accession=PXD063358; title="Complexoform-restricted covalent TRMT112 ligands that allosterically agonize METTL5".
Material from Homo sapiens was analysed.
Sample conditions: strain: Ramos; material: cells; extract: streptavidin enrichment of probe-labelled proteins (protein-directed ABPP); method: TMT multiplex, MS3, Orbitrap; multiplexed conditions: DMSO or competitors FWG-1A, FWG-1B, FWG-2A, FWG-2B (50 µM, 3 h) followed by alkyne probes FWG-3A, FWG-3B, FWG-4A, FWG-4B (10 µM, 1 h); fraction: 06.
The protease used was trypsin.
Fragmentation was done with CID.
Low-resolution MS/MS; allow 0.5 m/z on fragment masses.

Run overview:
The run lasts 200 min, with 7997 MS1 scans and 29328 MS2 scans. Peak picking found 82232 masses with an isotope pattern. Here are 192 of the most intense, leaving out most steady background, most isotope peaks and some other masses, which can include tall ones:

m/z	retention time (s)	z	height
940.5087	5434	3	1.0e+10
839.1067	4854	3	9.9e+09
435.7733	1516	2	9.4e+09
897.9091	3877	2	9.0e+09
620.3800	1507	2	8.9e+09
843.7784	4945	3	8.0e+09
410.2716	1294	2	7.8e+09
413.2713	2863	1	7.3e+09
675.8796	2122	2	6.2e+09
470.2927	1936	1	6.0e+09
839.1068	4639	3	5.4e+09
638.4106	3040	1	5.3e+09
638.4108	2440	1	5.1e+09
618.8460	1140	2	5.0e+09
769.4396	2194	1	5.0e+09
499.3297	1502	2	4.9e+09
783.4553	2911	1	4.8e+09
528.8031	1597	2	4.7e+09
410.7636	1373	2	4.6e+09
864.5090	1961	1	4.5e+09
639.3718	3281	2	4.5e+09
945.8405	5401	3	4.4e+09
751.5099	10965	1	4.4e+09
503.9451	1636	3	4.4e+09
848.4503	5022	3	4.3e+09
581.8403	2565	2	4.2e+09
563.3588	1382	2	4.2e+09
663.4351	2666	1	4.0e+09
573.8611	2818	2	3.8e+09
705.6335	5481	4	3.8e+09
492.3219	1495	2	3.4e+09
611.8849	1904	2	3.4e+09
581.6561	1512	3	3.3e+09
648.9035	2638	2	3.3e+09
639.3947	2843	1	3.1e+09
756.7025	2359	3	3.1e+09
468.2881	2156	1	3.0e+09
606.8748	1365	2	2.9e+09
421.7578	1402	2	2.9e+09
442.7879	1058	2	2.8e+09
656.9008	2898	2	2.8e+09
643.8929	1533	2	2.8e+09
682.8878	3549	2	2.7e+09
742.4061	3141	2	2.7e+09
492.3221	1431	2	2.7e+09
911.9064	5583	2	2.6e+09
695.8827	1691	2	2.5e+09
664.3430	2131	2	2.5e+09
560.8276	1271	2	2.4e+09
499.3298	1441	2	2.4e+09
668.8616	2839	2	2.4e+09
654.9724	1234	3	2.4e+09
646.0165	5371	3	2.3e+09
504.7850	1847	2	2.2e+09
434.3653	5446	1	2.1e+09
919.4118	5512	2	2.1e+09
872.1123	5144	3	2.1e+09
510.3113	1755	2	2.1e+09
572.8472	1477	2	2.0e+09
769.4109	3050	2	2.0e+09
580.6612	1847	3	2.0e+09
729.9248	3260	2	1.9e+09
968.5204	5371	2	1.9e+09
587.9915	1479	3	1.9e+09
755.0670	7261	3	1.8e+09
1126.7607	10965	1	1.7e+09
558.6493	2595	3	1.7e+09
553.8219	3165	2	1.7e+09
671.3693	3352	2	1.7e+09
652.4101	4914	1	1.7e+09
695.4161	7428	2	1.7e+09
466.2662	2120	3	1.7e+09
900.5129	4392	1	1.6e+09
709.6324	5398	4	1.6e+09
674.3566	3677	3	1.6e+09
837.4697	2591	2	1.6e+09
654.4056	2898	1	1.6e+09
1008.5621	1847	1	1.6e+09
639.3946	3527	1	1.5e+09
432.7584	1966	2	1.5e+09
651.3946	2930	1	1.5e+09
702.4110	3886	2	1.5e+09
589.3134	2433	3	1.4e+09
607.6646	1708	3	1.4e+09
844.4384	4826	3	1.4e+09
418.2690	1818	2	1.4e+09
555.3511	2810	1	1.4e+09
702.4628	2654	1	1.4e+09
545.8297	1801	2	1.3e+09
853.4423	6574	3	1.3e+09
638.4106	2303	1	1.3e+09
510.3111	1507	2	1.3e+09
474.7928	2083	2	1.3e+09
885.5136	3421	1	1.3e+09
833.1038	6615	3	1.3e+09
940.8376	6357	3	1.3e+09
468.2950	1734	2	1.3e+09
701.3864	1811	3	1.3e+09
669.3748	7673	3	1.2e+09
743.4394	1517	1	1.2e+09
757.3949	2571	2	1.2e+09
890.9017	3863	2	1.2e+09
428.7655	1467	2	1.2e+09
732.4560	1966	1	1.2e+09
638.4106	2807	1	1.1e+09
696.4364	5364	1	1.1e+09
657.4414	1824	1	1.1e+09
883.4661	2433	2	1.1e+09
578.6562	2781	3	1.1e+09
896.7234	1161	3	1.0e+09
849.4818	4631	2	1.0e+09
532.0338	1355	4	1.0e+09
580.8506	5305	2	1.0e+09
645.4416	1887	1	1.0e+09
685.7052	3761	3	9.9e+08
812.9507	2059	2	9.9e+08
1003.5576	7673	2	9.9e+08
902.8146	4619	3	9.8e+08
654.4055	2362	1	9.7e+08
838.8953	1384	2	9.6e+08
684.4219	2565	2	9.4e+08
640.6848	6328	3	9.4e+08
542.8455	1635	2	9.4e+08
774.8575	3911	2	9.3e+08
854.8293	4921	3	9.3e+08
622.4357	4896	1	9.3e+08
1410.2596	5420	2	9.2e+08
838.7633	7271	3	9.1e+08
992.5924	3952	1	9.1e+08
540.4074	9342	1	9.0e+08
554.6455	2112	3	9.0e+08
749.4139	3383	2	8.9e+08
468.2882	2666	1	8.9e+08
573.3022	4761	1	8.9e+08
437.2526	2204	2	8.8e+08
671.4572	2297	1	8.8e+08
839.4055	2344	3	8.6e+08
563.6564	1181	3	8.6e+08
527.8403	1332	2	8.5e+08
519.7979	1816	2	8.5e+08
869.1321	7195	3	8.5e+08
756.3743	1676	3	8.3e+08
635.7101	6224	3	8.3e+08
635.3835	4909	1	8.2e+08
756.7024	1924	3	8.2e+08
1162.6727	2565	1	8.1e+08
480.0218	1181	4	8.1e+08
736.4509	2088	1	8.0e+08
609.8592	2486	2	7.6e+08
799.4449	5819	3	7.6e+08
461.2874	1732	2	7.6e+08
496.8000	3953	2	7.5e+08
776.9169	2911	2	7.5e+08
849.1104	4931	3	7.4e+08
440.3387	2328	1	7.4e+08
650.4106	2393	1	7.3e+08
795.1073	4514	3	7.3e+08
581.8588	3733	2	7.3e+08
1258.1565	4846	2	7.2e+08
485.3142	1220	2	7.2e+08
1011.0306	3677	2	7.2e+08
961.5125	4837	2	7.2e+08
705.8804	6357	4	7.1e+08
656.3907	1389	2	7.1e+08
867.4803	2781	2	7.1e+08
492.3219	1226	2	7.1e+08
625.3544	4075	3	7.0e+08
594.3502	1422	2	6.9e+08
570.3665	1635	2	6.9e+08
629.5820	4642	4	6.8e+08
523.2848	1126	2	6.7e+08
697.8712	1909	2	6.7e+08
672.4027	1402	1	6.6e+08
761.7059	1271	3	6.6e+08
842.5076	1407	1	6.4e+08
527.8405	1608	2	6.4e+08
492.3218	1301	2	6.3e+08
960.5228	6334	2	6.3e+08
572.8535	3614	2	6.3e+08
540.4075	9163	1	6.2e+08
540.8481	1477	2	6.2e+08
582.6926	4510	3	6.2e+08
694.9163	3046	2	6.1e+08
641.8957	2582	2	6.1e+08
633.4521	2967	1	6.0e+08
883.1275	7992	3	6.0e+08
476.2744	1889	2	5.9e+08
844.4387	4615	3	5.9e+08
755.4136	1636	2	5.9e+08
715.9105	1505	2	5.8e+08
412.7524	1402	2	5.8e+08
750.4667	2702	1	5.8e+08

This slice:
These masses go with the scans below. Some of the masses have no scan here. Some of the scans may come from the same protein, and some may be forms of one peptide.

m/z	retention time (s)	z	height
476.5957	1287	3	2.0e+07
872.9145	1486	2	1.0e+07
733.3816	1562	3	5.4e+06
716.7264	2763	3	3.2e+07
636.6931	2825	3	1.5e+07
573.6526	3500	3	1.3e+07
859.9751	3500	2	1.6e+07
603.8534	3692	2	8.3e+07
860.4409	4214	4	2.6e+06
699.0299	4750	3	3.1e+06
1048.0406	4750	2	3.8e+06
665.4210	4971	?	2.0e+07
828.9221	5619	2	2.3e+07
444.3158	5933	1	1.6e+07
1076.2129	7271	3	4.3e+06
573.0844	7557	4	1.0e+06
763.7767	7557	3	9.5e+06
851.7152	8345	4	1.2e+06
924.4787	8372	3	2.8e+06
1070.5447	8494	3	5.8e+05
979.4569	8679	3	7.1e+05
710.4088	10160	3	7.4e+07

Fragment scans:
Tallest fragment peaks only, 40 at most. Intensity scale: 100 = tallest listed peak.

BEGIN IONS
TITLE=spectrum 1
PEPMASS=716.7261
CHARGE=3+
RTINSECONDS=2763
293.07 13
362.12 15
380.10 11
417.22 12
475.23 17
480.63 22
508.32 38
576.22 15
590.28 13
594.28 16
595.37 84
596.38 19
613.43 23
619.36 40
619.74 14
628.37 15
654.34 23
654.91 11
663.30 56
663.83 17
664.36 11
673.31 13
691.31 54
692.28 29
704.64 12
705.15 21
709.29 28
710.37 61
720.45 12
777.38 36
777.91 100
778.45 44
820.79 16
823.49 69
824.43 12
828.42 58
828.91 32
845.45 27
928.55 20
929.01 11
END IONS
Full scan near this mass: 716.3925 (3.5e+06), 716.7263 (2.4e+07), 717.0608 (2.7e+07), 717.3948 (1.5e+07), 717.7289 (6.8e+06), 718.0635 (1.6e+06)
Fragment matches: 508.32 [y2], 595.37 [y3], 710.37 [y4], 823.49 [y5], 628.37 [y6^2], 828.42 [y10^2], 928.55 [y12^2], 619.36 [y12^3], 293.07 [b2], 380.10 [b3], 594.28 [b5], 709.29 [b6], 663.30 [b9^2], 777.38 [b11^2], 820.79 [b12^2], 362.12 [b3-18], 475.23 [b4-18], 576.22 [b5-18], 691.31 [b6-18], 654.34 [b9-18^2], 596.38 [y3 isotope], 692.28 [b6-18 isotope], 824.43 [y5 isotope]
Peptide matches:
1. YESLTDPSK(tmtpro)LDSGK(tmtpro), 0.99

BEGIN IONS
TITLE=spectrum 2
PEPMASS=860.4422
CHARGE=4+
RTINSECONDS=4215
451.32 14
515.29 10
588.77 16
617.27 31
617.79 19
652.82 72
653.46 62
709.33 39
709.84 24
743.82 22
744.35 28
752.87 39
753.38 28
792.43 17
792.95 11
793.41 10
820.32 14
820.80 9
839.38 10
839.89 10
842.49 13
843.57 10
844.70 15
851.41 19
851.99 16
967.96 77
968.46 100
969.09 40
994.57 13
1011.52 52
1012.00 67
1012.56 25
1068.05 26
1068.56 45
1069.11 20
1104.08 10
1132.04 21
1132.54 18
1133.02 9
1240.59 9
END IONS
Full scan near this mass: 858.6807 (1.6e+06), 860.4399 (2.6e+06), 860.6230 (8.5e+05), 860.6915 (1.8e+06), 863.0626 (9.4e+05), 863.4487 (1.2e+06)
Fragment matches: 451.32 [y1], 968.46 [y16^2], 1012.00 [y17^2], 1068.56 [y18^2], 1104.08 [y19^2], 1132.04 [y20^2], 1240.59 [y22^2], 588.77 [b8^2], 617.27 [b9^2], 652.82 [b10^2], 709.33 [b11^2], 752.87 [b12^2]
Peptide matches:
1. (tmtpro)-GHSTC(cam)LSEGALSPDGTVLATASHDGYVK(tmtpro), 0.90

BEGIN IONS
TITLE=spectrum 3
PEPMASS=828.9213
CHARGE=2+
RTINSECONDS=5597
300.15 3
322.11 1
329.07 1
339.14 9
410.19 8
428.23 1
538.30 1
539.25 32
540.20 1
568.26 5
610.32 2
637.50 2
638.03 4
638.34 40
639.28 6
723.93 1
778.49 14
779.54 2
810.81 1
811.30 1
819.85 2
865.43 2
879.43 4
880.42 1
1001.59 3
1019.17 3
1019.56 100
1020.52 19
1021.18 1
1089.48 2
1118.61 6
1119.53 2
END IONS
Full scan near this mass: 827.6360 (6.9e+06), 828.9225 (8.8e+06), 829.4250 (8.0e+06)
Fragment matches: none
Peptide matches: no peptide assigned

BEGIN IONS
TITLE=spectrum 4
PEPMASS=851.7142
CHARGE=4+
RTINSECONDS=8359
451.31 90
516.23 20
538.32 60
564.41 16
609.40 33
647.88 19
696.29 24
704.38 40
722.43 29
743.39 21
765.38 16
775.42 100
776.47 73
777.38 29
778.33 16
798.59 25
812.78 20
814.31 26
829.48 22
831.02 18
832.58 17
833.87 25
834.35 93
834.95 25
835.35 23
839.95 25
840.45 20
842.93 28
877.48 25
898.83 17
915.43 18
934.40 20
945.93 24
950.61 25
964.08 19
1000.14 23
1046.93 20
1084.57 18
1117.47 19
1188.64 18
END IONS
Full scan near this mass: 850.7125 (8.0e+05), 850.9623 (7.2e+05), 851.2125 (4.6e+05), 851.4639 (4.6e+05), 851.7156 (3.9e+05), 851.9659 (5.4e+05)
Fragment matches: 451.31 [y1], 538.32 [y2], 609.40 [y3], 722.43 [y4], 704.38 [b4], 775.42 [b5], 840.45 [b15^2]
Peptide matches:
1. (tmtpro)-ATVQAPGPPGLLDGTADDATTVDTLLASK(tmtpro), 0.90

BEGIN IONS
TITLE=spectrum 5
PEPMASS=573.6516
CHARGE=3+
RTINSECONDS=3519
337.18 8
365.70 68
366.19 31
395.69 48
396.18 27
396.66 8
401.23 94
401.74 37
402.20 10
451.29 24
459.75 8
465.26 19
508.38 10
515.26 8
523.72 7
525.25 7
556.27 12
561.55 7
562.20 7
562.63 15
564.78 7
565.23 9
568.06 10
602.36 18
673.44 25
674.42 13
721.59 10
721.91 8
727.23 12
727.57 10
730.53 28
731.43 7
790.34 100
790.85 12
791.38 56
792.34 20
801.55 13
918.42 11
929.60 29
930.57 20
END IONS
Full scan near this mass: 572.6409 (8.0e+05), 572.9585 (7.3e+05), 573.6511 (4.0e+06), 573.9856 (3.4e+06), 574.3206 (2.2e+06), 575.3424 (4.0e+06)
Fragment matches: 451.29 [y3], 790.34 [y6], 395.69 [y6^2], 918.42 [y7], 459.75 [y7^2], 523.72 [y9^2], 602.36 [b3], 673.44 [b4], 730.53 [b5], 801.55 [b6], 401.23 [b6^2], 929.60 [b7], 465.26 [b7^2], 562.20 [y4-18], 561.55 [b9-18^2], 568.06 [prec-18^3], 674.42 [b4 isotope], 731.43 [b5 isotope], 930.57 [b7 isotope]
Peptide matches:
1. (tmtpro)-AILAGAQPIEEM(ox)R, 0.99

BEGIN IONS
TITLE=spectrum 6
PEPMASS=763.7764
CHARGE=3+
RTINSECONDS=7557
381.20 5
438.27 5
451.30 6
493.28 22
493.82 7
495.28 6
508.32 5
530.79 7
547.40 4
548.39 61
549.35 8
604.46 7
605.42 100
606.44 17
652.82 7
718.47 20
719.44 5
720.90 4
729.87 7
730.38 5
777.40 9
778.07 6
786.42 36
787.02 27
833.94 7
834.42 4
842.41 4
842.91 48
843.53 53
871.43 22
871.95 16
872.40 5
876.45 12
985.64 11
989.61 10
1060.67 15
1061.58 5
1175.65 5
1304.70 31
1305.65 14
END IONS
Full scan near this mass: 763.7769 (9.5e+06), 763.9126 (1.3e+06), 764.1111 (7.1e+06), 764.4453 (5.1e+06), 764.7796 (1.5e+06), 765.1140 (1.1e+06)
Fragment matches: 451.30 [y1], 548.39 [y2], 605.42 [y3], 718.47 [y4], 985.64 [y7], 493.28 [y7^2], 547.40 [b2], 777.40 [b4], 876.45 [b5], 989.61 [b6], 495.28 [b6^2], 1060.67 [b7], 530.79 [b7^2], 1175.65 [b8], 1304.70 [b9], 652.82 [b9^2], 729.87 [b11^2], 786.42 [b12^2], 842.91 [b13^2], 871.43 [b14^2], 720.90 [b11-18^2], 833.94 [b13-18^2], 549.35 [y2 isotope], 606.44 [y3 isotope], 719.44 [y4 isotope], 1061.58 [b7 isotope], 1305.65 [b9 isotope]
Peptide matches:
1. (tmtpro)-ELETVLADEPGLLGPK(tmtpro), 0.99

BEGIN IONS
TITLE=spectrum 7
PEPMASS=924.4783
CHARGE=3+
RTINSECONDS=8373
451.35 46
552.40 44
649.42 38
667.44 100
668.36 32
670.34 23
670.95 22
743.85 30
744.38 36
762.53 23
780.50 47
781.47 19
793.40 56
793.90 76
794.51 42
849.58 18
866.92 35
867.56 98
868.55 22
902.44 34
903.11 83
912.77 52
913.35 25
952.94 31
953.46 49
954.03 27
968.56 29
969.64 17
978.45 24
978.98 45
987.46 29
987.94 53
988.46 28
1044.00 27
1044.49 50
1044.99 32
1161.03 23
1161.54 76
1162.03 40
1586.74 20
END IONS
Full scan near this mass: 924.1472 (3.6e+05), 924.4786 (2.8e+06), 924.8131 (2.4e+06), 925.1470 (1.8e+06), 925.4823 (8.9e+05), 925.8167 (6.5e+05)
Fragment matches: 451.35 [y1], 552.40 [y2], 667.44 [y3], 780.50 [y4], 867.56 [y5], 968.56 [y6], 670.34 [b9^2], 743.85 [b10^2], 793.40 [b11^2], 866.92 [b12^2], 902.44 [b13^2], 953.46 [b14^2], 1161.54 [b18^2], 649.42 [y3-18], 762.53 [y4-18], 849.58 [y5-18], 987.46 [b15-18^2], 1044.00 [b16-18^2], 668.36 [y3 isotope], 868.55 [y5 isotope], 969.64 [y6 isotope]
Peptide matches:
1. (tmtpro)-ENFVETEGEFVFATSLDTK(tmtpro), 0.90

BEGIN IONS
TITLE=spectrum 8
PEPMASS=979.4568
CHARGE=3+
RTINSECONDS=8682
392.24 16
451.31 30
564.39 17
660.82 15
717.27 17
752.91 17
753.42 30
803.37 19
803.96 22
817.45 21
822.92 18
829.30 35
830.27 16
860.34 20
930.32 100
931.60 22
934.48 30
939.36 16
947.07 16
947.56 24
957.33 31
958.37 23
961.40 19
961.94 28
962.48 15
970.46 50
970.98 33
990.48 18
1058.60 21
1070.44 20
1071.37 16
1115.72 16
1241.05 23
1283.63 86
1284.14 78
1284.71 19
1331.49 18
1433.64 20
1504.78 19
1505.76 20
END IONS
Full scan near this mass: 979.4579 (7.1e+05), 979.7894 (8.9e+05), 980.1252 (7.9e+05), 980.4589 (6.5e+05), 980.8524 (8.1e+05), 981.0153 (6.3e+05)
Fragment matches: 829.30 [y7], 957.33 [y8], 1070.44 [y9], 1331.49 [y12], 392.24 [b1], 817.45 [b5], 1058.60 [b7], 1433.64 [b10], 1504.78 [b11], 752.91 [b11^2], 803.37 [b12^2], 860.34 [b14^2], 934.48 [b15^2], 990.48 [b16^2], 1241.05 [b21^2], 939.36 [y8-18], 822.92 [b13-18^2], 830.27 [y7 isotope], 958.37 [y8 isotope], 1071.37 [y9 isotope], 1505.76 [b11 isotope]
Peptide matches:
1. (tmtpro)-SPQSLLQDM(ox)LATGGFLQGDEADC(cam)Y, 0.90

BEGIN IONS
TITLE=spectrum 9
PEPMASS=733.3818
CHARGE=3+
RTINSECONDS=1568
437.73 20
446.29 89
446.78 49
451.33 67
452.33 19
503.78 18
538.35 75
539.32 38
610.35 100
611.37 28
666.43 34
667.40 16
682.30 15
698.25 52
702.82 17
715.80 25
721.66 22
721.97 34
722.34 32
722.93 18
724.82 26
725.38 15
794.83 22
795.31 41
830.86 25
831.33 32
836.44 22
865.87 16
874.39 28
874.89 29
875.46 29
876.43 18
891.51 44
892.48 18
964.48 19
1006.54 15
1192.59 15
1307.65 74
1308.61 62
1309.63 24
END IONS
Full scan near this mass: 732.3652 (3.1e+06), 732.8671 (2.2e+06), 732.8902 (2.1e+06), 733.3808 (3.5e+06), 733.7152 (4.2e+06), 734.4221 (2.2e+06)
Fragment matches: 451.33 [y1], 538.35 [y2], 666.43 [y3], 891.51 [y5], 446.29 [y5^2], 1006.54 [y6], 503.78 [y6^2], 682.30 [y9^2], 795.31 [y11^2], 610.35 [b3], 836.44 [b5], 964.48 [b6], 1192.59 [b8], 1307.65 [b9], 702.82 [b10^2], 831.33 [b12^2], 874.89 [b13^2], 865.87 [y13^2 or b13-18^2], 452.33 [y1 isotope], 611.37 [b3 isotope], 667.40 [y3 isotope], 892.48 [y5 isotope], 1308.61 [b9 isotope]
Peptide matches:
1. (tmtpro)-YAAPEQNNDPQQSK(tmtpro), 0.99

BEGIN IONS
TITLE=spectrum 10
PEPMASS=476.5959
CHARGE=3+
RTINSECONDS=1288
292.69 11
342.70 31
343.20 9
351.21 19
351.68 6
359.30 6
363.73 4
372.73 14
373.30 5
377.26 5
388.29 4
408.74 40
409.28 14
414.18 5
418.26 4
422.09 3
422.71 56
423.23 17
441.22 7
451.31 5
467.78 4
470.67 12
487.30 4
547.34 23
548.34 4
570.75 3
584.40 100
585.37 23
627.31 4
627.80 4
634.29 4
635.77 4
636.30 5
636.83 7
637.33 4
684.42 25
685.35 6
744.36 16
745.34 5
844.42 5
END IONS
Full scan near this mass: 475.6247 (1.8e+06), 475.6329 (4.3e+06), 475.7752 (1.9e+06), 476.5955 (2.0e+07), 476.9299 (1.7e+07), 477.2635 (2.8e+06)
Fragment matches: 359.30 [y3], 487.30 [y4], 584.40 [y5], 292.69 [y5^2], 744.36 [y6], 372.73 [y6^2], 441.22 [y7^2], 418.26 [b1], 547.34 [b2], 684.42 [b3], 342.70 [b3^2], 844.42 [b4], 422.71 [b4^2], 570.75 [b7^2], 627.31 [b8^2], 470.67 [prec-18^3], 548.34 [b2 isotope], 585.37 [y5 isotope], 685.35 [b3 isotope], 745.34 [y6 isotope]
Peptide matches:
1. (tmtpro)-LEHC(cam)PQALR, 0.99

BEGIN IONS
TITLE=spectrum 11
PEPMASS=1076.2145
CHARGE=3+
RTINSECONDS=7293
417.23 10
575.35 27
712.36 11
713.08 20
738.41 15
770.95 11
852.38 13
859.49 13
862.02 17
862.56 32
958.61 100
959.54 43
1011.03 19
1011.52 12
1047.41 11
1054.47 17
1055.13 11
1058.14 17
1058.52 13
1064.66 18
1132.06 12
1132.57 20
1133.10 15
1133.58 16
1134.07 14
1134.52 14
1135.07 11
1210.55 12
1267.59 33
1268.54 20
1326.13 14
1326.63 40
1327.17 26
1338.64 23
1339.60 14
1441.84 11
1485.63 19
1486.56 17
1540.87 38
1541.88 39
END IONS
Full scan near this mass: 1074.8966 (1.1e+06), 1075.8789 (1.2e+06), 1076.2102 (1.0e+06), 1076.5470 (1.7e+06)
Fragment matches: 417.23 [y3], 575.35 [y5], 738.41 [y6], 852.38 [y7], 1210.55 [y10], 1267.59 [y11], 1338.64 [y12], 1485.63 [y13], 1326.63 [y25^2], 859.49 [b6], 958.61 [b7], 1441.84 [b12], 1540.87 [b13], 770.95 [b13^2], 1326.13 [b23^2], 862.02 [b15-18^2], 959.54 [b7 isotope], 1268.54 [y11 isotope], 1339.60 [y12 isotope], 1486.56 [y13 isotope], 1541.88 [b13 isotope]
Peptide matches:
1. (tmtpro)-VVALGDVPDGTLVTVM(ox)AGNDENYSAELR via the M+1 peak, 0.90

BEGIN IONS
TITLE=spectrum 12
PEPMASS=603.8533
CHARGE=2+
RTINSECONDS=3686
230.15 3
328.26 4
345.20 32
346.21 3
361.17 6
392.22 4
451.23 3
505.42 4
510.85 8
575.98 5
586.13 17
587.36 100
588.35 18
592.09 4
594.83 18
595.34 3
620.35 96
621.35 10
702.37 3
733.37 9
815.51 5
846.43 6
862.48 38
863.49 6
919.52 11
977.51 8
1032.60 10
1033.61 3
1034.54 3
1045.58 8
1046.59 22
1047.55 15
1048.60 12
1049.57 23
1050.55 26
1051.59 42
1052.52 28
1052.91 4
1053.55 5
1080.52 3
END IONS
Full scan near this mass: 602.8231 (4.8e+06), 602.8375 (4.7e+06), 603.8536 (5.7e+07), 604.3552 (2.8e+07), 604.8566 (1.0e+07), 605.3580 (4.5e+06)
Fragment matches: 345.20 [y3], 587.36 [y5], 702.37 [y6], 815.51 [y7], 392.22 [b1], 505.42 [b2], 620.35 [b3], 733.37 [b4], 862.48 [b5], 919.52 [b6], 1032.60 [b7], 328.26 [y3-17], 594.83 [prec-18^2], 588.35 [y5 isotope], 621.35 [b3 isotope], 863.49 [b5 isotope], 1033.61 [b7 isotope]
Peptide matches:
1. (tmtpro)-SLDLEGLR, 0.99

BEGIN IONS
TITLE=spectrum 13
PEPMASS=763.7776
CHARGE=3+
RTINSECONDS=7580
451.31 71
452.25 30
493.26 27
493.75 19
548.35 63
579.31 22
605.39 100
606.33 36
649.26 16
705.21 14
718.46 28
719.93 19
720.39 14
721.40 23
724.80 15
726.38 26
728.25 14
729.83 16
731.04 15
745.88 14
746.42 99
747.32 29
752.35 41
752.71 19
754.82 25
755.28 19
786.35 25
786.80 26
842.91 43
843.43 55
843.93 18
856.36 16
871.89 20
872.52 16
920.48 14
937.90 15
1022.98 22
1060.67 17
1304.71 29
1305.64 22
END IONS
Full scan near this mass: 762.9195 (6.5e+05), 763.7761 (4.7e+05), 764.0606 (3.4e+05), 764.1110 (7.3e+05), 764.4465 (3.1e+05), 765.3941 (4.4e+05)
The same precursor as scan 6 and at about the same time. Recurring here: scan 6's b7, b9, b11^2, b12^2, y1, y2, y3 and y4.
Fragment matches: 451.31 [y1], 548.35 [y2], 605.39 [y3], 718.46 [y4], 1060.67 [b7], 1304.71 [b9], 729.83 [b11^2], 786.35 [b12^2], 843.43 [b13^2], 579.31 [b8-18^2], 871.89 [y14^2 or b14^2], 452.25 [y1 isotope], 606.33 [y3 isotope], 1305.64 [b9 isotope]
Peptide matches:
1. (tmtpro)-ELETVLADEPGLLGPK(tmtpro), 0.90

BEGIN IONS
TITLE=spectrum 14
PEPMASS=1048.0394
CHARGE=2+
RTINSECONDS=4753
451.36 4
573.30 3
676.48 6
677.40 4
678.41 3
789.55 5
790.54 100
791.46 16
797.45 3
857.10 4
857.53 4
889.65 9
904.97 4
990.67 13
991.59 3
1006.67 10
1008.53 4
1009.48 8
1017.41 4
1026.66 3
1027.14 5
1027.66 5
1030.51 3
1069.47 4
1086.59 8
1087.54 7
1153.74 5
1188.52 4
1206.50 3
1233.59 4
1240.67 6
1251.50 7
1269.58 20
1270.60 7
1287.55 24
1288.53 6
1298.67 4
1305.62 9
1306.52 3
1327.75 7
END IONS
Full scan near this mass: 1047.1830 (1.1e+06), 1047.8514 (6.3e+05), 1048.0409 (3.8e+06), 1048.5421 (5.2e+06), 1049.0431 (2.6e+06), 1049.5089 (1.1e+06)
Fragment matches: 451.36 [y1], 790.54 [y4], 889.65 [y5], 990.67 [y6], 1153.74 [y7], 1240.67 [y8], 1327.75 [y9], 1206.50 [b11], 1305.62 [b12], 676.48 [y3-17], 1188.52 [b11-18], 1287.55 [b12-18], 791.46 [y4 isotope], 991.59 [y6 isotope], 1288.53 [b12-18 isotope], 1306.52 [b12 isotope]
Peptide matches:
1. TTYDSSLSSYTVPLEK(tmtpro), 0.90

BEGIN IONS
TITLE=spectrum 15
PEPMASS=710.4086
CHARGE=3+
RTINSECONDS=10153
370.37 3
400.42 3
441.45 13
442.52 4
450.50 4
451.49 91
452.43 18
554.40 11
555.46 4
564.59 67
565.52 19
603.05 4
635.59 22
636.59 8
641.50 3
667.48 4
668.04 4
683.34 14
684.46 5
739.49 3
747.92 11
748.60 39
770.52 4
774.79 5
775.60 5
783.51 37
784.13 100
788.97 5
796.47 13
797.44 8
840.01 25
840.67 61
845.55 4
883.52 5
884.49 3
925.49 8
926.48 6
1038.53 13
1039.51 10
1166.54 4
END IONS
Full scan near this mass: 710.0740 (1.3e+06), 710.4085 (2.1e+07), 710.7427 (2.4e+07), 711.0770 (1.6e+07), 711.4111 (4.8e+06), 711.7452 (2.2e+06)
Fragment matches: 451.49 [y1], 564.59 [y2], 635.59 [y3], 683.34 [b10^2], 747.92 [b11^2], 783.51 [b12^2], 840.01 [b13^2], 452.43 [y1 isotope], 565.52 [y2 isotope], 636.59 [y3 isotope]
Peptide matches:
1. IQSSSMDAK(tmtpro)LEALK(tmtpro), 0.35

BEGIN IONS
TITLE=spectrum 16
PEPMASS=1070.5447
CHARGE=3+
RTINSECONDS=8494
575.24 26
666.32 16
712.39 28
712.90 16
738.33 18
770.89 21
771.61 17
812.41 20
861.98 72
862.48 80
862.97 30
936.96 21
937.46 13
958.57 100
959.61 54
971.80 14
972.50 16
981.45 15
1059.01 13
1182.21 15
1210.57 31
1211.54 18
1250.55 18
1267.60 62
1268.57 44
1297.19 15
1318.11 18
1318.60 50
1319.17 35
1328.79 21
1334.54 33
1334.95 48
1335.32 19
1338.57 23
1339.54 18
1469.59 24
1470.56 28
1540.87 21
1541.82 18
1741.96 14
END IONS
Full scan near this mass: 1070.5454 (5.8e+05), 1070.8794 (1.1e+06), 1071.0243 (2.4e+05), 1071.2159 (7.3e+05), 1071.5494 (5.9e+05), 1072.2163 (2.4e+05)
Fragment matches: 575.24 [y5], 738.33 [y6], 981.45 [y8], 1210.57 [y10], 1267.60 [y11], 1338.57 [y12], 1469.59 [y13], 958.57 [b7], 1328.79 [b11], 1540.87 [b13], 770.89 [b13^2], 936.96 [b16^2], 972.50 [b17^2], 1318.11 [b23^2], 1250.55 [y11-17], 812.41 [b14-18^2], 861.98 [b15-18^2], 959.61 [b7 isotope], 1211.54 [y10 isotope], 1268.57 [y11 isotope], 1339.54 [y12 isotope], 1541.82 [b13 isotope]
Peptide matches:
1. (tmtpro)-VVALGDVPDGTLVTVMAGNDENYSAELR, 0.90

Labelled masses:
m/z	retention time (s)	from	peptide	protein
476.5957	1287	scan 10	(tmtpro)-LEHC(cam)PQALR	BRAT1
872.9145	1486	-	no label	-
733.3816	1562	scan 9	(tmtpro)-YAAPEQNNDPQQSK(tmtpro)	WDR36
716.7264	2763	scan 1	YESLTDPSK(tmtpro)LDSGK(tmtpro)	HSP90AB1 (or a close relative)
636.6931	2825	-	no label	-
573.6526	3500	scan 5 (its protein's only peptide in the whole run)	(tmtpro)-AILAGAQPIEEM(ox)R	CKAP2 (rests on one peptide)
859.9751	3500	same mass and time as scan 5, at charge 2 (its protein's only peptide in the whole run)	(tmtpro)-AILAGAQPIEEM(ox)R	CKAP2 (rests on one peptide)
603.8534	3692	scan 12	(tmtpro)-SLDLEGLR	BRAT1
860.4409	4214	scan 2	(tmtpro)-GHSTC(cam)LSEGALSPDGTVLATASHDGYVK(tmtpro)	EDC4
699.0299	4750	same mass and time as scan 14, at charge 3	TTYDSSLSSYTVPLEK(tmtpro)	ATXN2L
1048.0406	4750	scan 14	TTYDSSLSSYTVPLEK(tmtpro)	ATXN2L
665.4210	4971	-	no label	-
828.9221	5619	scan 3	no label	-
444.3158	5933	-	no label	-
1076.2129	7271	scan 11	(tmtpro)-VVALGDVPDGTLVTVM(ox)AGNDENYSAELR via the M+1 peak	RUNX1
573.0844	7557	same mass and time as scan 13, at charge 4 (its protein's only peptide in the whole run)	(tmtpro)-ELETVLADEPGLLGPK(tmtpro)	NCKAP1L (rests on one peptide)
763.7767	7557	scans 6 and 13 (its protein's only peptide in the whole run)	(tmtpro)-ELETVLADEPGLLGPK(tmtpro)	NCKAP1L (rests on one peptide)
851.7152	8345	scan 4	(tmtpro)-ATVQAPGPPGLLDGTADDATTVDTLLASK(tmtpro)	BRAT1
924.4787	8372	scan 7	(tmtpro)-ENFVETEGEFVFATSLDTK(tmtpro)	LIG1
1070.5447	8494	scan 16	(tmtpro)-VVALGDVPDGTLVTVMAGNDENYSAELR	RUNX1
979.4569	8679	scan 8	(tmtpro)-SPQSLLQDM(ox)LATGGFLQGDEADC(cam)Y	BRAT1
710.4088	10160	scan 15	IQSSSMDAK(tmtpro)LEALK(tmtpro) (only a guess)	ELMO1, if the peptide is right

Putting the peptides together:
- Scans 4, 8, 10 and 12: 4 peptides of Integrator complex assembly factor BRAT1 (BRAT1, Q6PJG6). These scans cover residues 305-313, 330-358, 778-785 and 798-821 of its 821 residues.